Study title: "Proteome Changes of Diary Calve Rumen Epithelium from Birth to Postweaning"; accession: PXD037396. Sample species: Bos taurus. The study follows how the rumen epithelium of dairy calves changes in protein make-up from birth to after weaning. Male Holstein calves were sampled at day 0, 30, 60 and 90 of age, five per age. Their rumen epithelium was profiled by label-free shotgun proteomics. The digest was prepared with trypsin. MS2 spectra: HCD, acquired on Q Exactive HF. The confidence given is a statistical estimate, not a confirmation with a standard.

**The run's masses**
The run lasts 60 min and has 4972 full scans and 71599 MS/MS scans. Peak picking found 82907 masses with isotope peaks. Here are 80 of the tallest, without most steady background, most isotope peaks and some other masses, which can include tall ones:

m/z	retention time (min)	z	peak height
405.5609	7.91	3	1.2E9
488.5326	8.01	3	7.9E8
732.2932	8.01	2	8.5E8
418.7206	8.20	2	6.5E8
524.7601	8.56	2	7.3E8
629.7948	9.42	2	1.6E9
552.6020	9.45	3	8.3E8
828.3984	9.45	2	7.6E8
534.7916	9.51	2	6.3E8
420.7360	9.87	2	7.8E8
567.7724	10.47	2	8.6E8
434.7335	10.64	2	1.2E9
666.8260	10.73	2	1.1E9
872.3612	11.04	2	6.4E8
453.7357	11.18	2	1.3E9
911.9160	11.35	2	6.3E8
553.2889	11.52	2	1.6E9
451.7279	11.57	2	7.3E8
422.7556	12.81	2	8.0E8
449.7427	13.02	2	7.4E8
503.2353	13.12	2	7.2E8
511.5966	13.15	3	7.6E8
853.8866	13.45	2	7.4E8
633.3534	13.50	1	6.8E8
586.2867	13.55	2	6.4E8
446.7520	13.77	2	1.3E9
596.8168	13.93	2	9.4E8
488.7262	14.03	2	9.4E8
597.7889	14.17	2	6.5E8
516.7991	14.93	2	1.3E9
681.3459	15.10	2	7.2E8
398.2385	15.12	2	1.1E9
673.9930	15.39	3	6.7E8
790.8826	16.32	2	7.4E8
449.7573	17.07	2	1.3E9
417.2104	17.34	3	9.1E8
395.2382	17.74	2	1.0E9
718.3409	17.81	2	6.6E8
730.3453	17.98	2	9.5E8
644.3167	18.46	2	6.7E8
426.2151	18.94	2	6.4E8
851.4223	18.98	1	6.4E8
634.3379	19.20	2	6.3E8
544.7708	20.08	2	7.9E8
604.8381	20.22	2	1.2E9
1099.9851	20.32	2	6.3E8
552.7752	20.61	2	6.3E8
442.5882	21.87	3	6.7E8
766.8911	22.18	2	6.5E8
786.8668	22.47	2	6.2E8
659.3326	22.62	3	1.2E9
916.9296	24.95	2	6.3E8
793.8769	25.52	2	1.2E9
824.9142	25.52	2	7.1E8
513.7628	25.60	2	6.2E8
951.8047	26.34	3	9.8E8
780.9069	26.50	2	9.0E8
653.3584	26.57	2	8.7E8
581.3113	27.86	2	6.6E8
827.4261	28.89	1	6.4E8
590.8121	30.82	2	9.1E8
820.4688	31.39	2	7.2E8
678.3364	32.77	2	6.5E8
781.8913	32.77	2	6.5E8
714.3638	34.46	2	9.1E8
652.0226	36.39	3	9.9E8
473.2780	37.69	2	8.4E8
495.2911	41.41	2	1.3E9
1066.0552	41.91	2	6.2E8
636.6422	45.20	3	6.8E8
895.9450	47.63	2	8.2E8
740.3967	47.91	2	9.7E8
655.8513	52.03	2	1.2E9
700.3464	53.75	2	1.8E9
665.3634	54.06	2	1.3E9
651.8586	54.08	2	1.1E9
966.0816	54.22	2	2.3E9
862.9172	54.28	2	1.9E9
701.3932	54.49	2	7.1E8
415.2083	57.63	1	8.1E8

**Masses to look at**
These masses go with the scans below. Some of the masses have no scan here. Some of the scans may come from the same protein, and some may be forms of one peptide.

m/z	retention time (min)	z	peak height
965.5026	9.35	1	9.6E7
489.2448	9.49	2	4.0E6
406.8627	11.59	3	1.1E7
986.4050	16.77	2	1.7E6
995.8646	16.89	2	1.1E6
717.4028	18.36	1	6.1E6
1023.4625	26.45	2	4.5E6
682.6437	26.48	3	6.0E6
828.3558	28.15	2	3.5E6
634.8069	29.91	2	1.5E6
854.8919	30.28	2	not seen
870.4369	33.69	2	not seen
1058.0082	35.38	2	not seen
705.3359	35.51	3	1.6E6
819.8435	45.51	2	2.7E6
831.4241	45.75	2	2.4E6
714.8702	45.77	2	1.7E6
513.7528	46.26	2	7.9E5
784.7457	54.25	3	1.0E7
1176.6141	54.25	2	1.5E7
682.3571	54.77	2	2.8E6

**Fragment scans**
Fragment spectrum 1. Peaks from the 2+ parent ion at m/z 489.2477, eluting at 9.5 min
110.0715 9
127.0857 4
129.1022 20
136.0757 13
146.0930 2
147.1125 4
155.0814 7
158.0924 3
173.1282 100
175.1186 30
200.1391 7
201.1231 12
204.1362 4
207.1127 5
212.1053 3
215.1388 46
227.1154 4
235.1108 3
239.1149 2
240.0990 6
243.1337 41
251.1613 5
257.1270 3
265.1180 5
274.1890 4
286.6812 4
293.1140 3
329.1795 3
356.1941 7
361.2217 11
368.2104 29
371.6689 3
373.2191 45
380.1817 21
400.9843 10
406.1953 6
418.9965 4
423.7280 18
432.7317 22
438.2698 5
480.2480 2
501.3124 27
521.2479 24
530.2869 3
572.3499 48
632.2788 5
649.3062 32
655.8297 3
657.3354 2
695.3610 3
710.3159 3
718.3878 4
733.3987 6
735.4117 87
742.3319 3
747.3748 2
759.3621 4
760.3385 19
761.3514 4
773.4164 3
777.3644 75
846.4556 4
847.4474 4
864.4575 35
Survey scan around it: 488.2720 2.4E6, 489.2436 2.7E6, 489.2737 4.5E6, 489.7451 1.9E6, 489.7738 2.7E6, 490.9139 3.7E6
Peptide call: SIQQC(+57.02)SVR (secure)
Interpreted peaks:
110.0715 9 unassigned
127.0857 4 unassigned
129.1022 20 unassigned
136.0757 13 unassigned
146.0930 2 unassigned
147.1125 4 unassigned
155.0814 7 unassigned
158.0924 3 y1-NH3
173.1282 100 a2
175.1186 30 y1
200.1391 7 unassigned
201.1231 12 b2
204.1362 4 unassigned
207.1127 5 unassigned
212.1053 3 unassigned
215.1388 46 unassigned
227.1154 4 unassigned
235.1108 3 unassigned
239.1149 2 unassigned
240.0990 6 unassigned
243.1337 41 unassigned
251.1613 5 unassigned
257.1270 3 unassigned
265.1180 5 unassigned
274.1890 4 y2
286.6812 4 unassigned
293.1140 3 unassigned
329.1795 3 b3
356.1941 7 unassigned
361.2217 11 y3
368.2104 29 unassigned
371.6689 3 unassigned
373.2191 45 unassigned
380.1817 21 y6-H2O(2+)
400.9843 10 unassigned
406.1953 6 unassigned
418.9965 4 unassigned
423.7280 18 unassigned
432.7317 22 unassigned
438.2698 5 unassigned
480.2480 2 unassigned
501.3124 27 unassigned
521.2479 24 y4
530.2869 3 unassigned
572.3499 48 unassigned
632.2788 5 y5-NH3
649.3062 32 y5
655.8297 3 unassigned
657.3354 2 unassigned
695.3610 3 unassigned
710.3159 3 unassigned
718.3878 4 unassigned
733.3987 6 unassigned
735.4117 87 unassigned
742.3319 3 unassigned
747.3748 2 unassigned
759.3621 4 y6-H2O
760.3385 19 y6-NH3
761.3514 4 unassigned
773.4164 3 unassigned
777.3644 75 y6
846.4556 4 unassigned
847.4474 4 unassigned
864.4575 35 unassigned
Further peaks fit a co-eluting peptide: IEYAKPTR, charge 2, m/z 489.27; its peaks: 243.1337 is b2, 373.2191 is y3, 406.1953 is b3, 501.3124 is y4, 572.3499 is y5, 735.4117 is y6, 864.4575 is y7

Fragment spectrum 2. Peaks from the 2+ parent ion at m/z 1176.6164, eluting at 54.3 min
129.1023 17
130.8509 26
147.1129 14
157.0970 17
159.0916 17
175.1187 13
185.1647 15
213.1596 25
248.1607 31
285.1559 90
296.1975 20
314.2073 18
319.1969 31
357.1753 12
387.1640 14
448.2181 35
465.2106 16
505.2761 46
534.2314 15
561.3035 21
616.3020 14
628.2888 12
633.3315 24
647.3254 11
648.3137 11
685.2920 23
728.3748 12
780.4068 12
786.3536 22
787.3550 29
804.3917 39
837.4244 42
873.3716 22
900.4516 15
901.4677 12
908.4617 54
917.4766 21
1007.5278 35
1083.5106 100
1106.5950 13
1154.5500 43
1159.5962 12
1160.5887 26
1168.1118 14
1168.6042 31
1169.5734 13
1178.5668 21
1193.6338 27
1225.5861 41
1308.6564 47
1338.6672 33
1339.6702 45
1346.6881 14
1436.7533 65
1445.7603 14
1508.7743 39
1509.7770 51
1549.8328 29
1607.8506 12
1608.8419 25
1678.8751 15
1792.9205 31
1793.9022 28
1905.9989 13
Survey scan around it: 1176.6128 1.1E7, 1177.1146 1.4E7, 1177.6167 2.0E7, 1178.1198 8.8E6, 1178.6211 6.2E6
Peptide call: IVTVNSMVGIIAAPLSTGYC(+57.02)ASK (secure)
Interpreted peaks:
129.1023 17 y1-H2O
130.8509 26 unassigned
147.1129 14 y1
157.0970 17 unassigned
159.0916 17 unassigned
175.1187 13 unassigned
185.1647 15 a2
213.1596 25 b2
248.1607 31 unassigned
285.1559 90 unassigned
296.1975 20 b3-H2O
314.2073 18 b3
319.1969 31 unassigned
357.1753 12 unassigned
387.1640 14 unassigned
448.2181 35 unassigned
465.2106 16 y4
505.2761 46 unassigned
534.2314 15 unassigned
561.3035 21 unassigned
616.3020 14 unassigned
628.2888 12 unassigned
633.3315 24 unassigned
647.3254 11 unassigned
648.3137 11 unassigned
685.2920 23 y6
728.3748 12 unassigned
780.4068 12 unassigned
786.3536 22 y7
787.3550 29 unassigned
804.3917 39 unassigned
837.4244 42 unassigned
873.3716 22 y8
900.4516 15 unassigned
901.4677 12 b9
908.4617 54 unassigned
917.4766 21 unassigned
1007.5278 35 unassigned
1083.5106 100 y10
1106.5950 13 unassigned
1154.5500 43 y11
1159.5962 12 unassigned
1160.5887 26 unassigned
1168.1118 14 parent-NH3(2+)
1168.6042 31 parent-NH3(2+) 13C
1169.5734 13 unassigned
1178.5668 21 unassigned
1193.6338 27 unassigned
1225.5861 41 y12
1308.6564 47 unassigned
1338.6672 33 y13
1339.6702 45 y13 13C
1346.6881 14 unassigned
1436.7533 65 unassigned
1445.7603 14 unassigned
1508.7743 39 y15
1509.7770 51 y15 13C
1549.8328 29 unassigned
1607.8506 12 y16
1608.8419 25 unassigned
1678.8751 15 unassigned
1792.9205 31 unassigned
1793.9022 28 unassigned
1905.9989 13 unassigned

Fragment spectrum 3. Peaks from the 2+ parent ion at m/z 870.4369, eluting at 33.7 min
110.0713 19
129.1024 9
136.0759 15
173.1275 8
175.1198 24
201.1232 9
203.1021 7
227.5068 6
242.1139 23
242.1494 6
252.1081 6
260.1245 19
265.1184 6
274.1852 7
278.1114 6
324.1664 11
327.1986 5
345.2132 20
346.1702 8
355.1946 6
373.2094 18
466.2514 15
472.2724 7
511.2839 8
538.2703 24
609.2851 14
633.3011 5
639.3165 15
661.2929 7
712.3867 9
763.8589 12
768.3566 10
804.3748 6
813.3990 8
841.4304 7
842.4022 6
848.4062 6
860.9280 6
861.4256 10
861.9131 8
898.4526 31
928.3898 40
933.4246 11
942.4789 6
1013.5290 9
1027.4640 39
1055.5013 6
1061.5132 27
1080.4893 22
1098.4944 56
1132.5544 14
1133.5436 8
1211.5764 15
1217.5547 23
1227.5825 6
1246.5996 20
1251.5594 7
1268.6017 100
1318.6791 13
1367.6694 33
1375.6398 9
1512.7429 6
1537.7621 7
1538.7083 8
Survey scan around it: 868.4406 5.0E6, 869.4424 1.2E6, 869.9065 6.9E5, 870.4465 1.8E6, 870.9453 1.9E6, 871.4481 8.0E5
Peptide call: TTGLVGLAVC(+57.02)ETPHER (secure)
Interpreted peaks:
110.0713 19 H immonium
129.1024 9 unassigned
136.0759 15 unassigned
173.1275 8 unassigned
175.1198 24 y1
201.1232 9 unassigned
203.1021 7 b2
227.5068 6 unassigned
242.1139 23 b3-H2O
242.1494 6 internal GLA
252.1081 6 unassigned
260.1245 19 b3
265.1184 6 unassigned
274.1852 7 unassigned
278.1114 6 unassigned
324.1664 11 unassigned
327.1986 5 internal GLVG
345.2132 20 a4
346.1702 8 unassigned
355.1946 6 b4-H2O
373.2094 18 b4
466.2514 15 unassigned
472.2724 7 b5
511.2839 8 b6-H2O
538.2703 24 y4
609.2851 14 unassigned
633.3011 5 unassigned
639.3165 15 y5
661.2929 7 unassigned
712.3867 9 unassigned
763.8589 12 unassigned
768.3566 10 y6
804.3748 6 unassigned
813.3990 8 unassigned
841.4304 7 unassigned
842.4022 6 unassigned
848.4062 6 unassigned
860.9280 6 unassigned
861.4256 10 parent-H2O(2+)
861.9131 8 parent-NH3(2+)
898.4526 31 unassigned
928.3898 40 y7
933.4246 11 unassigned
942.4789 6 unassigned
1013.5290 9 unassigned
1027.4640 39 y8
1055.5013 6 unassigned
1061.5132 27 unassigned
1080.4893 22 y9-H2O
1098.4944 56 y9
1132.5544 14 unassigned
1133.5436 8 unassigned
1211.5764 15 y10
1217.5547 23 unassigned
1227.5825 6 unassigned
1246.5996 20 unassigned
1251.5594 7 y11-NH3
1268.6017 100 y11
1318.6791 13 unassigned
1367.6694 33 y12
1375.6398 9 unassigned
1512.7429 6 unassigned
1537.7621 7 y14
1538.7083 8 unassigned

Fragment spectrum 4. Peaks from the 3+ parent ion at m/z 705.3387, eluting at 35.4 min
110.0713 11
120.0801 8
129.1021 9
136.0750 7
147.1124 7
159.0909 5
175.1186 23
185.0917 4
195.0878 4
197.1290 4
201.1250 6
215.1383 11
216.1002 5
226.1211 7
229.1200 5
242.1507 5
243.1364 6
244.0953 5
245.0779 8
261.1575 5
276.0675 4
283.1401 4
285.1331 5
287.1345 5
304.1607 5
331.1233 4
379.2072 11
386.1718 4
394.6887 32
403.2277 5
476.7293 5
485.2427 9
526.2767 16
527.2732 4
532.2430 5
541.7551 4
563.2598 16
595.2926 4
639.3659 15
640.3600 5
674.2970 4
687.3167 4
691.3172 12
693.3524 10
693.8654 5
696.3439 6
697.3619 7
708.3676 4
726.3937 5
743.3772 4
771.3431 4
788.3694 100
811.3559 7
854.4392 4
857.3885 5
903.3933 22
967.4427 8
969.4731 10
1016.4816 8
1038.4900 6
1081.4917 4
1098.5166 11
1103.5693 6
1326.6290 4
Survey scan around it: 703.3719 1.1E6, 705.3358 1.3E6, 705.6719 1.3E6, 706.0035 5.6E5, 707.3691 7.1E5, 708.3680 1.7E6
Peptide call: IQHFLSQDELDPQC(+57.02)VER (secure)
Interpreted peaks:
110.0713 11 H immonium
120.0801 8 F immonium
129.1021 9 unassigned
136.0750 7 unassigned
147.1124 7 unassigned
159.0909 5 unassigned
175.1186 23 y1
185.0917 4 unassigned
195.0878 4 unassigned
197.1290 4 unassigned
201.1250 6 internal LS
215.1383 11 unassigned
216.1002 5 unassigned
226.1211 7 unassigned
229.1200 5 internal LD
242.1507 5 b2
243.1364 6 unassigned
244.0953 5 unassigned
245.0779 8 internal DE
261.1575 5 internal FL
276.0675 4 unassigned
283.1401 4 unassigned
285.1331 5 internal HF
287.1345 5 y2-NH3
304.1607 5 y2
331.1233 4 internal SQD
379.2072 11 b3
386.1718 4 y6-NH3(2+)
394.6887 32 y6(2+)
403.2277 5 y3
476.7293 5 b8-NH3(2+)
485.2427 9 b8(2+)
526.2767 16 b4
527.2732 4 unassigned
532.2430 5 unassigned
541.7551 4 unassigned
563.2598 16 y4
595.2926 4 unassigned
639.3659 15 b5
640.3600 5 unassigned
674.2970 4 y5-NH3
687.3167 4 unassigned
691.3172 12 y5
693.3524 10 unassigned
693.8654 5 unassigned
696.3439 6 unassigned
697.3619 7 unassigned
708.3676 4 unassigned
726.3937 5 b6
743.3772 4 unassigned
771.3431 4 y6-NH3
788.3694 100 y6
811.3559 7 unassigned
854.4392 4 unassigned
857.3885 5 unassigned
903.3933 22 y7
967.4427 8 unassigned
969.4731 10 b8
1016.4816 8 y8
1038.4900 6 unassigned
1081.4917 4 b9-NH3
1098.5166 11 b9
1103.5693 6 unassigned
1326.6290 4 b11

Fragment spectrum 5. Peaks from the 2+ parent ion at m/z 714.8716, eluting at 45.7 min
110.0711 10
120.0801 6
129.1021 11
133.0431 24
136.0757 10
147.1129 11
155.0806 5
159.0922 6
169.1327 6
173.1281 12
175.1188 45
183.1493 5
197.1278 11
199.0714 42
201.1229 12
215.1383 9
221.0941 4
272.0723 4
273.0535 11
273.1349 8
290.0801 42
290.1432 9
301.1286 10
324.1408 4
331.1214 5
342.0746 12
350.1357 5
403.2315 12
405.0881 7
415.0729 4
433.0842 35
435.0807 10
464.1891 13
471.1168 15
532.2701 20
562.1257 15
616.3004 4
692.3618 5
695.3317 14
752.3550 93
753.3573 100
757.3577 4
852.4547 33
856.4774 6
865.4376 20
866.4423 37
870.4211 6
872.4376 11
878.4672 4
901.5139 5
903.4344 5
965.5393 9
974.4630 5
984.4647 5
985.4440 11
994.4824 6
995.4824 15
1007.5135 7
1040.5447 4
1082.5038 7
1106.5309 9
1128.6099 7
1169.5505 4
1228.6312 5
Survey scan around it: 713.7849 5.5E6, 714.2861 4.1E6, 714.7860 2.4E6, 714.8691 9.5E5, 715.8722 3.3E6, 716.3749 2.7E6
Peptide call: LSSTGLIC(+57.02)IDSLK with a sodium ion in place of a proton (+21.982 Da); the site is not settled (uncertain)
Interpreted peaks:
110.0711 10 unassigned
120.0801 6 unassigned
129.1021 11 y1-H2O
133.0431 24 C(cam) immonium
136.0757 10 unassigned
147.1129 11 y1
155.0806 5 unassigned
159.0922 6 unassigned
169.1327 6 unassigned
173.1281 12 a2
175.1188 45 unassigned
183.1493 5 unassigned
197.1278 11 unassigned
199.0714 42 unassigned
201.1229 12 b2
215.1383 9 unassigned
221.0941 4 unassigned
272.0723 4 unassigned
273.0535 11 unassigned
273.1349 8 unassigned
290.0801 42 unassigned
290.1432 9 unassigned
301.1286 10 unassigned
324.1408 4 unassigned
331.1214 5 unassigned
342.0746 12 unassigned
350.1357 5 unassigned
403.2315 12 unassigned
405.0881 7 unassigned
415.0729 4 unassigned
433.0842 35 unassigned
435.0807 10 unassigned
464.1891 13 unassigned
471.1168 15 unassigned
532.2701 20 unassigned
562.1257 15 unassigned
616.3004 4 unassigned
692.3618 5 unassigned
695.3317 14 unassigned
752.3550 93 unassigned
753.3573 100 unassigned
757.3577 4 y6
852.4547 33 unassigned
856.4774 6 unassigned
865.4376 20 unassigned
866.4423 37 unassigned
870.4211 6 y7
872.4376 11 unassigned
878.4672 4 unassigned
901.5139 5 unassigned
903.4344 5 unassigned
965.5393 9 unassigned
974.4630 5 unassigned
984.4647 5 unassigned
985.4440 11 unassigned
994.4824 6 unassigned
995.4824 15 unassigned
1007.5135 7 unassigned
1040.5447 4 y9
1082.5038 7 b10
1106.5309 9 unassigned
1128.6099 7 unassigned
1169.5505 4 b11
1228.6312 5 y11

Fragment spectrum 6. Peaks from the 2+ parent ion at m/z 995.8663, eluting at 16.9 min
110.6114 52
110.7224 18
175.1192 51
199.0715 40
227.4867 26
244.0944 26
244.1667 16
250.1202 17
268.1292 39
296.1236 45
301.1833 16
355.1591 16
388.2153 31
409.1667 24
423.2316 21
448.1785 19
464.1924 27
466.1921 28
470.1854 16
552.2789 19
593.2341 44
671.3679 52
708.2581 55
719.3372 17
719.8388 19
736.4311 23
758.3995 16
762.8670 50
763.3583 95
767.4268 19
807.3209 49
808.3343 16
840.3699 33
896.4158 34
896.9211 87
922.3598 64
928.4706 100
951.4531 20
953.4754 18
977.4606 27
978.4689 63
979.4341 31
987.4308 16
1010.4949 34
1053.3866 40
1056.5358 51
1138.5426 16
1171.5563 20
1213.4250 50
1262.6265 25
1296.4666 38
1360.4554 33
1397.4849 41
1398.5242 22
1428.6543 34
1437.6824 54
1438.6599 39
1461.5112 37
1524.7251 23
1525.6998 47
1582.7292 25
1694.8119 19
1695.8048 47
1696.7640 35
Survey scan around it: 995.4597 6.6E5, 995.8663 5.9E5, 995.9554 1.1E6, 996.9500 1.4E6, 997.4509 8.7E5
Peptide call: ASQDQTM(+15.99)C(+57.02)MDVDEC(+57.02)ER (secure)
Interpreted peaks:
110.6114 52 unassigned
110.7224 18 unassigned
175.1192 51 y1
199.0715 40 unassigned
227.4867 26 unassigned
244.0944 26 unassigned
244.1667 16 unassigned
250.1202 17 unassigned
268.1292 39 unassigned
296.1236 45 unassigned
301.1833 16 unassigned
355.1591 16 unassigned
388.2153 31 unassigned
409.1667 24 unassigned
423.2316 21 unassigned
448.1785 19 unassigned
464.1924 27 y3
466.1921 28 unassigned
470.1854 16 unassigned
552.2789 19 unassigned
593.2341 44 y4
671.3679 52 unassigned
708.2581 55 y5
719.3372 17 unassigned
719.8388 19 unassigned
736.4311 23 unassigned
758.3995 16 unassigned
762.8670 50 unassigned
763.3583 95 unassigned
767.4268 19 unassigned
807.3209 49 y6
808.3343 16 unassigned
840.3699 33 unassigned
896.4158 34 unassigned
896.9211 87 unassigned
922.3598 64 y7
928.4706 100 unassigned
951.4531 20 unassigned
953.4754 18 unassigned
977.4606 27 unassigned
978.4689 63 unassigned
979.4341 31 unassigned
987.4308 16 unassigned
1010.4949 34 unassigned
1053.3866 40 y8
1056.5358 51 unassigned
1138.5426 16 unassigned
1171.5563 20 unassigned
1213.4250 50 y9
1262.6265 25 unassigned
1296.4666 38 y10-CH4SO
1360.4554 33 y10
1397.4849 41 unassigned
1398.5242 22 b12
1428.6543 34 unassigned
1437.6824 54 unassigned
1438.6599 39 unassigned
1461.5112 37 y11
1524.7251 23 unassigned
1525.6998 47 unassigned
1582.7292 25 unassigned
1694.8119 19 unassigned
1695.8048 47 unassigned
1696.7640 35 unassigned

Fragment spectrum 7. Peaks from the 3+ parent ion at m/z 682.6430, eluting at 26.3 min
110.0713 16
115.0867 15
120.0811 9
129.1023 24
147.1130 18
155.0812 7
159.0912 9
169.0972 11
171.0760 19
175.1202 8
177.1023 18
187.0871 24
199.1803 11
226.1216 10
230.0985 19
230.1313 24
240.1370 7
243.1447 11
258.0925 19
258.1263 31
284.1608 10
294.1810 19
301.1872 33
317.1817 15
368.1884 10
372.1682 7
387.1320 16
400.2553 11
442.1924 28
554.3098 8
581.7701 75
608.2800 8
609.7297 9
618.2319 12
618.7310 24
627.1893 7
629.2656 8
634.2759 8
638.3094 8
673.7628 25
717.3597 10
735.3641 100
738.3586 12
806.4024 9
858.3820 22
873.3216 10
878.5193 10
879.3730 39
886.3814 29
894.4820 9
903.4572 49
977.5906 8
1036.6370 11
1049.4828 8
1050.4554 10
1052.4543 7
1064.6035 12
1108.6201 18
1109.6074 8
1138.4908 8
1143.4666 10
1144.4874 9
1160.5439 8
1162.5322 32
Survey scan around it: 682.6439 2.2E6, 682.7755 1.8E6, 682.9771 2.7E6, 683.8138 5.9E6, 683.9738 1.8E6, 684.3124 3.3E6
Peptide call: AWNKPC(+57.02)EPC(+57.02)PAPGTADFK (secure)
Interpreted peaks:
110.0713 16 unassigned
115.0867 15 unassigned
120.0811 9 F immonium
129.1023 24 y1-H2O
147.1130 18 y1
155.0812 7 unassigned
159.0912 9 W immonium
169.0972 11 unassigned
171.0760 19 unassigned
175.1202 8 unassigned
177.1023 18 unassigned
187.0871 24 unassigned
199.1803 11 unassigned
226.1216 10 unassigned
230.0985 19 unassigned
230.1313 24 a2
240.1370 7 unassigned
243.1447 11 unassigned
258.0925 19 unassigned
258.1263 31 b2
284.1608 10 unassigned
294.1810 19 y2
301.1872 33 unassigned
317.1817 15 unassigned
368.1884 10 y7(2+)
372.1682 7 b3
387.1320 16 internal PC(+57.02)E
400.2553 11 unassigned
442.1924 28 internal PGTAD
554.3098 8 unassigned
581.7701 75 unassigned
608.2800 8 unassigned
609.7297 9 unassigned
618.2319 12 unassigned
618.7310 24 unassigned
627.1893 7 unassigned
629.2656 8 unassigned
634.2759 8 unassigned
638.3094 8 y6
673.7628 25 unassigned
717.3597 10 y7-H2O
735.3641 100 y7
738.3586 12 unassigned
806.4024 9 y8
858.3820 22 unassigned
873.3216 10 unassigned
878.5193 10 unassigned
879.3730 39 unassigned
886.3814 29 b7
894.4820 9 unassigned
903.4572 49 y9
977.5906 8 unassigned
1036.6370 11 unassigned
1049.4828 8 unassigned
1050.4554 10 unassigned
1052.4543 7 unassigned
1064.6035 12 unassigned
1108.6201 18 unassigned
1109.6074 8 unassigned
1138.4908 8 unassigned
1143.4666 10 b9
1144.4874 9 unassigned
1160.5439 8 y11
1162.5322 32 unassigned

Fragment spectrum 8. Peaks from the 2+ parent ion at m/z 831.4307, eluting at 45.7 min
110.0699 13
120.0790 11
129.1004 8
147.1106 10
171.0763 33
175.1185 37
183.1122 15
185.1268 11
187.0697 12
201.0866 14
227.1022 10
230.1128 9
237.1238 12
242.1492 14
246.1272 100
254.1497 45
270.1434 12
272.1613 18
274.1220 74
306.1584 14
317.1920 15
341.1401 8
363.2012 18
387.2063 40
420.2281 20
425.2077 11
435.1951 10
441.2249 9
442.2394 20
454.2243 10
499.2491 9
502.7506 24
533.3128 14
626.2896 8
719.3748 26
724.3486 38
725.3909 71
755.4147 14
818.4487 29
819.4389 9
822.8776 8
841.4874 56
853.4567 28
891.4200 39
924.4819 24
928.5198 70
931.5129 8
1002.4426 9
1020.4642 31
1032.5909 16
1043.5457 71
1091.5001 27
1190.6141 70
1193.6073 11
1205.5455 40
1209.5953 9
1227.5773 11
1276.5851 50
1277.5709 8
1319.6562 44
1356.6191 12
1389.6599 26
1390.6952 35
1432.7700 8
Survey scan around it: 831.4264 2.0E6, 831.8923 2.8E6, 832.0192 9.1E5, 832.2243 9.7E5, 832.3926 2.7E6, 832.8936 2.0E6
Peptide call: GTIAEFDSPSNLIAAR (secure)
Interpreted peaks:
110.0699 13 unassigned
120.0790 11 F immonium
129.1004 8 unassigned
147.1106 10 unassigned
171.0763 33 unassigned
175.1185 37 y1
183.1122 15 unassigned
185.1268 11 unassigned
187.0697 12 unassigned
201.0866 14 unassigned
227.1022 10 unassigned
230.1128 9 unassigned
237.1238 12 unassigned
242.1492 14 unassigned
246.1272 100 unassigned
254.1497 45 b3-H2O
270.1434 12 unassigned
272.1613 18 b3
274.1220 74 unassigned
306.1584 14 unassigned
317.1920 15 y3
341.1401 8 unassigned
363.2012 18 unassigned
387.2063 40 unassigned
420.2281 20 unassigned
425.2077 11 unassigned
435.1951 10 unassigned
441.2249 9 unassigned
442.2394 20 unassigned
454.2243 10 b5-H2O
499.2491 9 unassigned
502.7506 24 unassigned
533.3128 14 unassigned
626.2896 8 unassigned
719.3748 26 unassigned
724.3486 38 unassigned
725.3909 71 unassigned
755.4147 14 unassigned
818.4487 29 unassigned
819.4389 9 unassigned
822.8776 8 unassigned
841.4874 56 y8
853.4567 28 unassigned
891.4200 39 unassigned
924.4819 24 unassigned
928.5198 70 y9
931.5129 8 unassigned
1002.4426 9 unassigned
1020.4642 31 unassigned
1032.5909 16 unassigned
1043.5457 71 y10
1091.5001 27 unassigned
1190.6141 70 y11
1193.6073 11 unassigned
1205.5455 40 unassigned
1209.5953 9 unassigned
1227.5773 11 unassigned
1276.5851 50 unassigned
1277.5709 8 unassigned
1319.6562 44 y12
1356.6191 12 unassigned
1389.6599 26 unassigned
1390.6952 35 y13
1432.7700 8 unassigned
Further peaks fit a co-eluting peptide: C(+57.02)LLANAEGDGELC(+57.02)IK, charge 2, m/z 831.89; its peaks: 274.1220 is b2, 387.2063 is b3, 420.2281 is y3, 533.3128 is y4, 719.3748 is y6, 891.4200 is y8, 1020.4642 is y9, 1091.5001 is y10, 1205.5455 is y11, 1276.5851 is y12, 1389.6599 is y13

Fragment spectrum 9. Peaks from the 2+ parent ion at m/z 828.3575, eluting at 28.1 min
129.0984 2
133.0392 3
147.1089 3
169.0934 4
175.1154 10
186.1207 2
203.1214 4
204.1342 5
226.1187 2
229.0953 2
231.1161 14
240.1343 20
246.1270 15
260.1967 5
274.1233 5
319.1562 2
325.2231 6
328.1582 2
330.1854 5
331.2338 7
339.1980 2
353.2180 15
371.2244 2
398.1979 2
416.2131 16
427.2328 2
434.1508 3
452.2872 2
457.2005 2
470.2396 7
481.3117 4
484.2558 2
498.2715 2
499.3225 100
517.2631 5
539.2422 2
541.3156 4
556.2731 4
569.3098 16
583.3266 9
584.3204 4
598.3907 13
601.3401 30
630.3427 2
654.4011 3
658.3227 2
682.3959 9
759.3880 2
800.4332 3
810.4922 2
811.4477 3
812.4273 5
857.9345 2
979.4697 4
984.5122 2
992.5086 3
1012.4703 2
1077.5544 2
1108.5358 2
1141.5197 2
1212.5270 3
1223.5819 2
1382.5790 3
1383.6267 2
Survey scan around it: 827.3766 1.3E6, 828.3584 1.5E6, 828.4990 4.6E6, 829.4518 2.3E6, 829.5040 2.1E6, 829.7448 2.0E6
Peptide call: C(+57.02)LC(+57.02)NEGYELTPDGK (secure)
Interpreted peaks:
129.0984 2 unassigned
133.0392 3 unassigned
147.1089 3 unassigned
169.0934 4 unassigned
175.1154 10 unassigned
186.1207 2 unassigned
203.1214 4 unassigned
204.1342 5 y2
226.1187 2 unassigned
229.0953 2 unassigned
231.1161 14 unassigned
240.1343 20 unassigned
246.1270 15 a2
260.1967 5 unassigned
274.1233 5 b2
319.1562 2 y3
325.2231 6 unassigned
328.1582 2 unassigned
330.1854 5 unassigned
331.2338 7 unassigned
339.1980 2 unassigned
353.2180 15 unassigned
371.2244 2 unassigned
398.1979 2 y4-H2O
416.2131 16 y4
427.2328 2 unassigned
434.1508 3 b3
452.2872 2 unassigned
457.2005 2 unassigned
470.2396 7 unassigned
481.3117 4 unassigned
484.2558 2 unassigned
498.2715 2 unassigned
499.3225 100 unassigned
517.2631 5 y5
539.2422 2 unassigned
541.3156 4 unassigned
556.2731 4 unassigned
569.3098 16 unassigned
583.3266 9 unassigned
584.3204 4 unassigned
598.3907 13 unassigned
601.3401 30 unassigned
630.3427 2 y6
654.4011 3 unassigned
658.3227 2 unassigned
682.3959 9 unassigned
759.3880 2 y7
800.4332 3 unassigned
810.4922 2 unassigned
811.4477 3 unassigned
812.4273 5 unassigned
857.9345 2 unassigned
979.4697 4 y9
984.5122 2 unassigned
992.5086 3 unassigned
1012.4703 2 unassigned
1077.5544 2 unassigned
1108.5358 2 unassigned
1141.5197 2 unassigned
1212.5270 3 unassigned
1223.5819 2 unassigned
1382.5790 3 y12
1383.6267 2 unassigned

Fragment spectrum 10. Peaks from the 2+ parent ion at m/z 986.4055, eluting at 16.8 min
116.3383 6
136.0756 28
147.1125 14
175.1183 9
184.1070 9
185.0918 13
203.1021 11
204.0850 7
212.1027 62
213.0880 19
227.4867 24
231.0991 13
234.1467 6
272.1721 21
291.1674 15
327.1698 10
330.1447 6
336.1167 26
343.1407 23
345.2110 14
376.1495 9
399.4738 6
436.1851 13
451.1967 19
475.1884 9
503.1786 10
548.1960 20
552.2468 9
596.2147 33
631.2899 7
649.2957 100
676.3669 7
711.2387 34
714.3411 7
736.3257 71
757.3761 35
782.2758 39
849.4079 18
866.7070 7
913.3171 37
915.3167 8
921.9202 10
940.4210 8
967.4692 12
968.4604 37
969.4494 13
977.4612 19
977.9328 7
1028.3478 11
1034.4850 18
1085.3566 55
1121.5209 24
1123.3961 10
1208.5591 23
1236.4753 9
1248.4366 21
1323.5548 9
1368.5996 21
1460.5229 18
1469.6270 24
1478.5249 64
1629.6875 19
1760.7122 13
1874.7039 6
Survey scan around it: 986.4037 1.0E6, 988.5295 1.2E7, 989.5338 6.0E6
Peptide call: PNMC(+57.02)TC(+57.02)SSGQISPTC(+57.02)GSK (secure)
Interpreted peaks:
116.3383 6 unassigned
136.0756 28 unassigned
147.1125 14 y1
175.1183 9 unassigned
184.1070 9 a2
185.0918 13 internal SP
203.1021 11 unassigned
204.0850 7 unassigned
212.1027 62 b2
213.0880 19 unassigned
227.4867 24 unassigned
231.0991 13 unassigned
234.1467 6 y2
272.1721 21 unassigned
291.1674 15 y3
327.1698 10 unassigned
330.1447 6 unassigned
336.1167 26 unassigned
343.1407 23 b3
345.2110 14 unassigned
376.1495 9 unassigned
399.4738 6 unassigned
436.1851 13 unassigned
451.1967 19 y4
475.1884 9 unassigned
503.1786 10 b4
548.1960 20 unassigned
552.2468 9 y5
596.2147 33 unassigned
631.2899 7 y6-H2O
649.2957 100 y6
676.3669 7 unassigned
711.2387 34 unassigned
714.3411 7 unassigned
736.3257 71 y7
757.3761 35 unassigned
782.2758 39 unassigned
849.4079 18 y8
866.7070 7 unassigned
913.3171 37 unassigned
915.3167 8 unassigned
921.9202 10 unassigned
940.4210 8 unassigned
967.4692 12 unassigned
968.4604 37 unassigned
969.4494 13 unassigned
977.4612 19 y9
977.9328 7 unassigned
1028.3478 11 unassigned
1034.4850 18 y10
1085.3566 55 unassigned
1121.5209 24 y11
1123.3961 10 b10
1208.5591 23 y12
1236.4753 9 b11
1248.4366 21 unassigned
1323.5548 9 unassigned
1368.5996 21 y13
1460.5229 18 unassigned
1469.6270 24 y14
1478.5249 64 unassigned
1629.6875 19 y15
1760.7122 13 y16
1874.7039 6 unassigned

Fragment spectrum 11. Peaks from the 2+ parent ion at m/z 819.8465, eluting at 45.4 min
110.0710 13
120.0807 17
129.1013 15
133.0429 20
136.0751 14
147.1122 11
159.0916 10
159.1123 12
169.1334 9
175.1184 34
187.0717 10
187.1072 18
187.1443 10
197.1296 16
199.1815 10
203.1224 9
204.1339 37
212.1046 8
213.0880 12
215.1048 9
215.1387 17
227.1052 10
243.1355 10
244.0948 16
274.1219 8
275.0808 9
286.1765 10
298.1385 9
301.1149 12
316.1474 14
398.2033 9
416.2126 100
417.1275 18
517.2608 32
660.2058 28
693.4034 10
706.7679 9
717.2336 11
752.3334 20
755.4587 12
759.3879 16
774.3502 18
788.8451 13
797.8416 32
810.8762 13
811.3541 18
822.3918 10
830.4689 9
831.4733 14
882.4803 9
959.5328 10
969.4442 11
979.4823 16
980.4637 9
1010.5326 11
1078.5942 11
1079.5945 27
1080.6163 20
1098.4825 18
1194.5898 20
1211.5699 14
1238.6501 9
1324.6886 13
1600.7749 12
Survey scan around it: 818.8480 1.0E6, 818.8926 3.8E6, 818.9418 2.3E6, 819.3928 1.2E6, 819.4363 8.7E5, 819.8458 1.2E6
Relative to scan 9, this peptide measures about 17.02 Da lighter. Recurring here: that scan's b2, y2, y4, y5, y7 and y9.
Peptide call: C(+57.02)LC(+57.02)N(-17.03)EGYELTPDGK (favoured)
Interpreted peaks:
110.0710 13 unassigned
120.0807 17 unassigned
129.1013 15 y1-H2O
133.0429 20 a1
136.0751 14 Y immonium
147.1122 11 y1
159.0916 10 unassigned
159.1123 12 unassigned
169.1334 9 unassigned
175.1184 34 unassigned
187.0717 10 unassigned
187.1072 18 y2-NH3
187.1443 10 unassigned
197.1296 16 unassigned
199.1815 10 unassigned
203.1224 9 unassigned
204.1339 37 y2
212.1046 8 unassigned
213.0880 12 unassigned
215.1048 9 unassigned
215.1387 17 unassigned
227.1052 10 unassigned
243.1355 10 unassigned
244.0948 16 unassigned
274.1219 8 b2
275.0808 9 unassigned
286.1765 10 unassigned
298.1385 9 unassigned
301.1149 12 unassigned
316.1474 14 unassigned
398.2033 9 y4-H2O
416.2126 100 y4
417.1275 18 unassigned
517.2608 32 y5
660.2058 28 b5
693.4034 10 unassigned
706.7679 9 unassigned
717.2336 11 b6
752.3334 20 unassigned
755.4587 12 unassigned
759.3879 16 y7
774.3502 18 unassigned
788.8451 13 unassigned
797.8416 32 unassigned
810.8762 13 unassigned
811.3541 18 unassigned
822.3918 10 unassigned
830.4689 9 unassigned
831.4733 14 unassigned
882.4803 9 unassigned
959.5328 10 unassigned
969.4442 11 unassigned
979.4823 16 y9
980.4637 9 unassigned
1010.5326 11 unassigned
1078.5942 11 unassigned
1079.5945 27 unassigned
1080.6163 20 unassigned
1098.4825 18 unassigned
1194.5898 20 unassigned
1211.5699 14 unassigned
1238.6501 9 unassigned
1324.6886 13 unassigned
1600.7749 12 unassigned

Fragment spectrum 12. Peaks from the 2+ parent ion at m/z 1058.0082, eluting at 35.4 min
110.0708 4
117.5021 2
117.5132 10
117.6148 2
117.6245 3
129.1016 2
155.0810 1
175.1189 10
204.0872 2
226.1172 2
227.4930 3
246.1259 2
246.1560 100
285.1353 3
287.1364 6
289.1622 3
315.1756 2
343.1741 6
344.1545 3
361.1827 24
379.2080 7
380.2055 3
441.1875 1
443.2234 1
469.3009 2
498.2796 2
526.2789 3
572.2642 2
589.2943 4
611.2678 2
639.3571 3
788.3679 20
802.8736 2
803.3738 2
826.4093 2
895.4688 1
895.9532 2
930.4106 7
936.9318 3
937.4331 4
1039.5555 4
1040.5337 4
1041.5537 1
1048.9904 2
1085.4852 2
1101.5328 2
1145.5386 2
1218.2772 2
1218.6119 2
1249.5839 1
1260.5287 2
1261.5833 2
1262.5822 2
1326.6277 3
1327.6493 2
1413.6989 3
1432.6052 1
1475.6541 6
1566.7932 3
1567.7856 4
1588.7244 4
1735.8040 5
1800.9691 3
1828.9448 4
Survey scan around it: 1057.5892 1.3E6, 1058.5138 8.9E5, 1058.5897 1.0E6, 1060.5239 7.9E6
Peptide call: IQHFLSQDELDPQC(+57.02)VER picked at isotope +1 (secure)
Interpreted peaks:
110.0708 4 H immonium
117.5021 2 unassigned
117.5132 10 unassigned
117.6148 2 unassigned
117.6245 3 unassigned
129.1016 2 unassigned
155.0810 1 unassigned
175.1189 10 y1
204.0872 2 unassigned
226.1172 2 unassigned
227.4930 3 unassigned
246.1259 2 unassigned
246.1560 100 unassigned
285.1353 3 unassigned
287.1364 6 y2-NH3
289.1622 3 unassigned
315.1756 2 unassigned
343.1741 6 unassigned
344.1545 3 unassigned
361.1827 24 unassigned
379.2080 7 b3
380.2055 3 unassigned
441.1875 1 unassigned
443.2234 1 unassigned
469.3009 2 unassigned
498.2796 2 a4
526.2789 3 b4
572.2642 2 unassigned
589.2943 4 unassigned
611.2678 2 unassigned
639.3571 3 b5
788.3679 20 y6
802.8736 2 unassigned
803.3738 2 unassigned
826.4093 2 unassigned
895.4688 1 unassigned
895.9532 2 unassigned
930.4106 7 unassigned
936.9318 3 y15(2+)
937.4331 4 y15(2+) 13C
1039.5555 4 unassigned
1040.5337 4 unassigned
1041.5537 1 unassigned
1048.9904 2 parent-NH3(2+)
1085.4852 2 unassigned
1101.5328 2 unassigned
1145.5386 2 y9
1218.2772 2 unassigned
1218.6119 2 unassigned
1249.5839 1 unassigned
1260.5287 2 y10
1261.5833 2 unassigned
1262.5822 2 unassigned
1326.6277 3 b11
1327.6493 2 unassigned
1413.6989 3 unassigned
1432.6052 1 unassigned
1475.6541 6 y12
1566.7932 3 unassigned
1567.7856 4 unassigned
1588.7244 4 y13
1735.8040 5 y14
1800.9691 3 unassigned
1828.9448 4 unassigned

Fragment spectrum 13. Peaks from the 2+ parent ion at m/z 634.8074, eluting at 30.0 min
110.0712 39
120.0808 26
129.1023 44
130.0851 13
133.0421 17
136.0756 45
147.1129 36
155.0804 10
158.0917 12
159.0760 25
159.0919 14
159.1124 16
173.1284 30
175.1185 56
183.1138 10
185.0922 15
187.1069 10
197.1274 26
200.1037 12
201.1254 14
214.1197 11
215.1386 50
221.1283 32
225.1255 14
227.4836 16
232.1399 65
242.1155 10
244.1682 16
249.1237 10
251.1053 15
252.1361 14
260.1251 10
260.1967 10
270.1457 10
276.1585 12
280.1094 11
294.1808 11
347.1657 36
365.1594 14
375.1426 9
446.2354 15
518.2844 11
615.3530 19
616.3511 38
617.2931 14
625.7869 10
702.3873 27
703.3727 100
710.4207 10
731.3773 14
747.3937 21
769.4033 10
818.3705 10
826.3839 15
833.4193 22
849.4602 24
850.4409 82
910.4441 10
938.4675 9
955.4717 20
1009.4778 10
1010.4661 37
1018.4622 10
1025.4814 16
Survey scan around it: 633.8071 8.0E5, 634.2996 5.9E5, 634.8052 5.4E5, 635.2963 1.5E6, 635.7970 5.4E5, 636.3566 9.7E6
Peptide call: TGTC(+57.02)FSGLVNGR (secure)
Interpreted peaks:
110.0712 39 unassigned
120.0808 26 F immonium
129.1023 44 unassigned
130.0851 13 unassigned
133.0421 17 C(cam) immonium
136.0756 45 unassigned
147.1129 36 unassigned
155.0804 10 unassigned
158.0917 12 y1-NH3
159.0760 25 b2
159.0919 14 unassigned
159.1124 16 unassigned
173.1284 30 unassigned
175.1185 56 y1
183.1138 10 unassigned
185.0922 15 unassigned
187.1069 10 unassigned
197.1274 26 unassigned
200.1037 12 unassigned
201.1254 14 unassigned
214.1197 11 unassigned
215.1386 50 unassigned
221.1283 32 unassigned
225.1255 14 unassigned
227.4836 16 unassigned
232.1399 65 y2
242.1155 10 b3-H2O
244.1682 16 unassigned
249.1237 10 unassigned
251.1053 15 unassigned
252.1361 14 unassigned
260.1251 10 b3
260.1967 10 unassigned
270.1457 10 unassigned
276.1585 12 unassigned
280.1094 11 unassigned
294.1808 11 unassigned
347.1657 36 unassigned
365.1594 14 unassigned
375.1426 9 unassigned
446.2354 15 unassigned
518.2844 11 unassigned
615.3530 19 y6
616.3511 38 unassigned
617.2931 14 unassigned
625.7869 10 unassigned
702.3873 27 y7
703.3727 100 unassigned
710.4207 10 unassigned
731.3773 14 unassigned
747.3937 21 unassigned
769.4033 10 unassigned
818.3705 10 unassigned
826.3839 15 unassigned
833.4193 22 unassigned
849.4602 24 y8
850.4409 82 unassigned
910.4441 10 unassigned
938.4675 9 unassigned
955.4717 20 unassigned
1009.4778 10 y9
1010.4661 37 unassigned
1018.4622 10 unassigned
1025.4814 16 unassigned

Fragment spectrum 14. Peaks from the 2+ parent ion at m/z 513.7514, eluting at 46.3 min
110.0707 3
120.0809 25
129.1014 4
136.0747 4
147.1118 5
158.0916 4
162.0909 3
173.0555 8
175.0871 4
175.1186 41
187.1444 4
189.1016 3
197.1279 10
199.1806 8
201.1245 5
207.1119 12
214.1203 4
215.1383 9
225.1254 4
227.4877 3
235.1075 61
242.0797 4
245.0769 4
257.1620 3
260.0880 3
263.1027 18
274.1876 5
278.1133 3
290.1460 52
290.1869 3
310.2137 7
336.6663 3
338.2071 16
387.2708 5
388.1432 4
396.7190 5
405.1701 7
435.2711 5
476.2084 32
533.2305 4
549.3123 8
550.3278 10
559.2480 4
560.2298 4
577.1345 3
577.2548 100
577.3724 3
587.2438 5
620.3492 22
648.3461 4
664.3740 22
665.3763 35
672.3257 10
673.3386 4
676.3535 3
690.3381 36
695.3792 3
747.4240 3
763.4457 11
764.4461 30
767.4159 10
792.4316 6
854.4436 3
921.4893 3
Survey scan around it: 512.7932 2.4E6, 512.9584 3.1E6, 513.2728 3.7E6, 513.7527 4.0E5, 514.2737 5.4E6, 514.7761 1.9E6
Peptide call: DGSFANFLR (secure)
Interpreted peaks:
110.0707 3 unassigned
120.0809 25 F immonium
129.1014 4 unassigned
136.0747 4 unassigned
147.1118 5 unassigned
158.0916 4 y1-NH3
162.0909 3 unassigned
173.0555 8 b2
175.0871 4 unassigned
175.1186 41 y1
187.1444 4 unassigned
189.1016 3 unassigned
197.1279 10 unassigned
199.1806 8 unassigned
201.1245 5 unassigned
207.1119 12 unassigned
214.1203 4 unassigned
215.1383 9 unassigned
225.1254 4 unassigned
227.4877 3 unassigned
235.1075 61 unassigned
242.0797 4 b3-H2O
245.0769 4 unassigned
257.1620 3 unassigned
260.0880 3 b3
263.1027 18 unassigned
274.1876 5 unassigned
278.1133 3 unassigned
290.1460 52 unassigned
290.1869 3 unassigned
310.2137 7 unassigned
336.6663 3 unassigned
338.2071 16 unassigned
387.2708 5 unassigned
388.1432 4 unassigned
396.7190 5 unassigned
405.1701 7 unassigned
435.2711 5 y3
476.2084 32 unassigned
533.2305 4 unassigned
549.3123 8 y4
550.3278 10 unassigned
559.2480 4 unassigned
560.2298 4 unassigned
577.1345 3 unassigned
577.2548 100 unassigned
577.3724 3 unassigned
587.2438 5 unassigned
620.3492 22 y5
648.3461 4 unassigned
664.3740 22 unassigned
665.3763 35 unassigned
672.3257 10 unassigned
673.3386 4 unassigned
676.3535 3 unassigned
690.3381 36 unassigned
695.3792 3 unassigned
747.4240 3 unassigned
763.4457 11 unassigned
764.4461 30 unassigned
767.4159 10 y6
792.4316 6 unassigned
854.4436 3 y7
921.4893 3 unassigned

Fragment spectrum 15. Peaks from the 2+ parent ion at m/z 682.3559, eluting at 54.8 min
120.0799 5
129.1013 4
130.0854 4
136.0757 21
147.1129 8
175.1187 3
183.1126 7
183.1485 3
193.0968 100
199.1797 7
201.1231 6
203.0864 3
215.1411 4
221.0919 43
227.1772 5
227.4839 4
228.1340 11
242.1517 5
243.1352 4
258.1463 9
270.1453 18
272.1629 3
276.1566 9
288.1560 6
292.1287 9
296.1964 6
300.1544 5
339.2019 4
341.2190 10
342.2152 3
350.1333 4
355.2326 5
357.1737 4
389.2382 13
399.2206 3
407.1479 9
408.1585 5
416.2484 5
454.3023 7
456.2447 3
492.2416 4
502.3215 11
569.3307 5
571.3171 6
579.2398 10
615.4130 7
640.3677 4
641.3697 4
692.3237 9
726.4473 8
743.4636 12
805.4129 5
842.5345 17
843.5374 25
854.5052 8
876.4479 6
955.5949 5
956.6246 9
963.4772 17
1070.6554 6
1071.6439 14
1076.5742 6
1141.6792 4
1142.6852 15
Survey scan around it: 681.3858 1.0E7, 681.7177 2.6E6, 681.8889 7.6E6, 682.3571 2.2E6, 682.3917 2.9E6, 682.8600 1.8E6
Peptide call: SSLLSALLGDMEK (secure)
Interpreted peaks:
120.0799 5 unassigned
129.1013 4 y1-H2O
130.0854 4 y1-NH3
136.0757 21 unassigned
147.1129 8 y1
175.1187 3 unassigned
183.1126 7 unassigned
183.1485 3 unassigned
193.0968 100 unassigned
199.1797 7 unassigned
201.1231 6 unassigned
203.0864 3 unassigned
215.1411 4 unassigned
221.0919 43 unassigned
227.1772 5 unassigned
227.4839 4 unassigned
228.1340 11 unassigned
242.1517 5 unassigned
243.1352 4 unassigned
258.1463 9 y2-H2O
270.1453 18 b3-H2O
272.1629 3 unassigned
276.1566 9 y2
288.1560 6 b3
292.1287 9 unassigned
296.1964 6 unassigned
300.1544 5 unassigned
339.2019 4 unassigned
341.2190 10 unassigned
342.2152 3 unassigned
350.1333 4 unassigned
355.2326 5 unassigned
357.1737 4 unassigned
389.2382 13 unassigned
399.2206 3 unassigned
407.1479 9 unassigned
408.1585 5 unassigned
416.2484 5 unassigned
454.3023 7 unassigned
456.2447 3 unassigned
492.2416 4 unassigned
502.3215 11 unassigned
569.3307 5 unassigned
571.3171 6 unassigned
579.2398 10 y5
615.4130 7 unassigned
640.3677 4 unassigned
641.3697 4 unassigned
692.3237 9 y6
726.4473 8 unassigned
743.4636 12 unassigned
805.4129 5 y7
842.5345 17 unassigned
843.5374 25 unassigned
854.5052 8 unassigned
876.4479 6 y8
955.5949 5 unassigned
956.6246 9 unassigned
963.4772 17 y9
1070.6554 6 unassigned
1071.6439 14 unassigned
1076.5742 6 y10
1141.6792 4 unassigned
1142.6852 15 unassigned
Further peaks fit a co-eluting peptide: GYADIVQLLLEK, charge 2, m/z 681.39; its peaks: 221.0919 is b2, 292.1287 is b3, 389.2382 is y3, 502.3215 is y4, 743.4636 is y6, 842.5345 is y7, 1141.6792 is y10

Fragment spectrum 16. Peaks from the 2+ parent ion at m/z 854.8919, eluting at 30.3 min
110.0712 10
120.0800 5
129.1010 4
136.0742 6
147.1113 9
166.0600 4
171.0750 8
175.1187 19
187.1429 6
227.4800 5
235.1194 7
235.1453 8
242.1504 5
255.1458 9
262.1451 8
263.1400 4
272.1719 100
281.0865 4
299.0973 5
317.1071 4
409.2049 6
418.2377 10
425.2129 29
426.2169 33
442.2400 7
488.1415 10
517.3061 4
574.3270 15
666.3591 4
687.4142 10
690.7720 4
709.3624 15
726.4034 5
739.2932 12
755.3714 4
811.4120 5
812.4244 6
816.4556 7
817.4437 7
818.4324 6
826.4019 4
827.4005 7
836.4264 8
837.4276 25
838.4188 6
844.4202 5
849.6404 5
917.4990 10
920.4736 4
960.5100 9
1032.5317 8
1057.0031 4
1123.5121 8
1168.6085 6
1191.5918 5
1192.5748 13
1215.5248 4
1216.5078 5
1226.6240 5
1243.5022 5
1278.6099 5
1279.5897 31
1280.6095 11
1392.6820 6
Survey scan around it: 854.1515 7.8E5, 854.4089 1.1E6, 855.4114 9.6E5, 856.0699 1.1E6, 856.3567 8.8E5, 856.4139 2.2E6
Peptide call: GDGSLSC(+57.02)N(+0.98)TEIGVGVSR (secure)
Interpreted peaks:
110.0712 10 unassigned
120.0800 5 unassigned
129.1010 4 unassigned
136.0742 6 unassigned
147.1113 9 unassigned
166.0600 4 unassigned
171.0750 8 unassigned
175.1187 19 y1
187.1429 6 unassigned
227.4800 5 unassigned
235.1194 7 unassigned
235.1453 8 unassigned
242.1504 5 unassigned
255.1458 9 unassigned
262.1451 8 unassigned
263.1400 4 unassigned
272.1719 100 unassigned
281.0865 4 unassigned
299.0973 5 b4-H2O
317.1071 4 b4
409.2049 6 unassigned
418.2377 10 y4
425.2129 29 unassigned
426.2169 33 unassigned
442.2400 7 unassigned
488.1415 10 unassigned
517.3061 4 y5
574.3270 15 y6
666.3591 4 unassigned
687.4142 10 y7
690.7720 4 unassigned
709.3624 15 unassigned
726.4034 5 unassigned
739.2932 12 unassigned
755.3714 4 unassigned
811.4120 5 unassigned
812.4244 6 unassigned
816.4556 7 y8
817.4437 7 unassigned
818.4324 6 unassigned
826.4019 4 unassigned
827.4005 7 unassigned
836.4264 8 unassigned
837.4276 25 unassigned
838.4188 6 unassigned
844.4202 5 unassigned
849.6404 5 unassigned
917.4990 10 y9
920.4736 4 unassigned
960.5100 9 unassigned
1032.5317 8 y10
1057.0031 4 unassigned
1123.5121 8 unassigned
1168.6085 6 unassigned
1191.5918 5 unassigned
1192.5748 13 y11
1215.5248 4 unassigned
1216.5078 5 unassigned
1226.6240 5 unassigned
1243.5022 5 unassigned
1278.6099 5 unassigned
1279.5897 31 y12
1280.6095 11 unassigned
1392.6820 6 y13

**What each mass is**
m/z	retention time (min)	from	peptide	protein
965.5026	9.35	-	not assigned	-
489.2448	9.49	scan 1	SIQQC(+57.02)SVR	FBN2
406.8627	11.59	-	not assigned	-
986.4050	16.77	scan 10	PNMC(+57.02)TC(+57.02)SSGQISPTC(+57.02)GSK	FBN2
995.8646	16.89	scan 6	ASQDQTM(+15.99)C(+57.02)MDVDEC(+57.02)ER	FBN2
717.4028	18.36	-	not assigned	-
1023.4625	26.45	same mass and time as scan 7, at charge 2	AWNKPC(+57.02)EPC(+57.02)PAPGTADFK	FBN2
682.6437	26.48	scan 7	AWNKPC(+57.02)EPC(+57.02)PAPGTADFK	FBN2
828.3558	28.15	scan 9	C(+57.02)LC(+57.02)NEGYELTPDGK	FBN2
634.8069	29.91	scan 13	TGTC(+57.02)FSGLVNGR	FBN2
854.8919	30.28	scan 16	GDGSLSC(+57.02)N(+0.98)TEIGVGVSR	FBN2
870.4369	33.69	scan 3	TTGLVGLAVC(+57.02)ETPHER	NDUFA5
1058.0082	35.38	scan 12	IQHFLSQDELDPQC(+57.02)VER picked at isotope +1	ABCC3
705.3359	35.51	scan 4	IQHFLSQDELDPQC(+57.02)VER	ABCC3
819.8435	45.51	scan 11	C(+57.02)LC(+57.02)N(-17.03)EGYELTPDGK (uncertain)	FBN2, if the peptide is right
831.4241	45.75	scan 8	GTIAEFDSPSNLIAAR	ABCC3
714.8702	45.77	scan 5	LSSTGLIC(+57.02)IDSLK + a sodium ion in place of a proton (+21.982 Da) (site open) (only a guess)	FBN2, if the peptide is right
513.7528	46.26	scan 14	DGSFANFLR	ABCC3
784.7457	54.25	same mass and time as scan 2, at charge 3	IVTVNSMVGIIAAPLSTGYC(+57.02)ASK	DHRS7
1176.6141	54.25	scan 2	IVTVNSMVGIIAAPLSTGYC(+57.02)ASK	DHRS7
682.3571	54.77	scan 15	SSLLSALLGDMEK	ABCC3

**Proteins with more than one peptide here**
- Scans 1, 6, 7, 9, 10, 13 and 16: 7 peptides of Fibrillin-2 (FBN2, F1MTZ4). These scans cover residues 127-152, 363-374, 1587-1603, 1771-1788, 1925-1940 and 1999-2012 of its 2912 residues. Scans 5 and 11 may belong here too.
- Scans 4, 8, 12, 14 and 15: 4 peptides of Multidrug resistance-associated protein 1 (ABCC3, F1N3Y6). These scans cover residues 602-618, 668-680, 842-850 and 1501-1516 of its 1529 residues.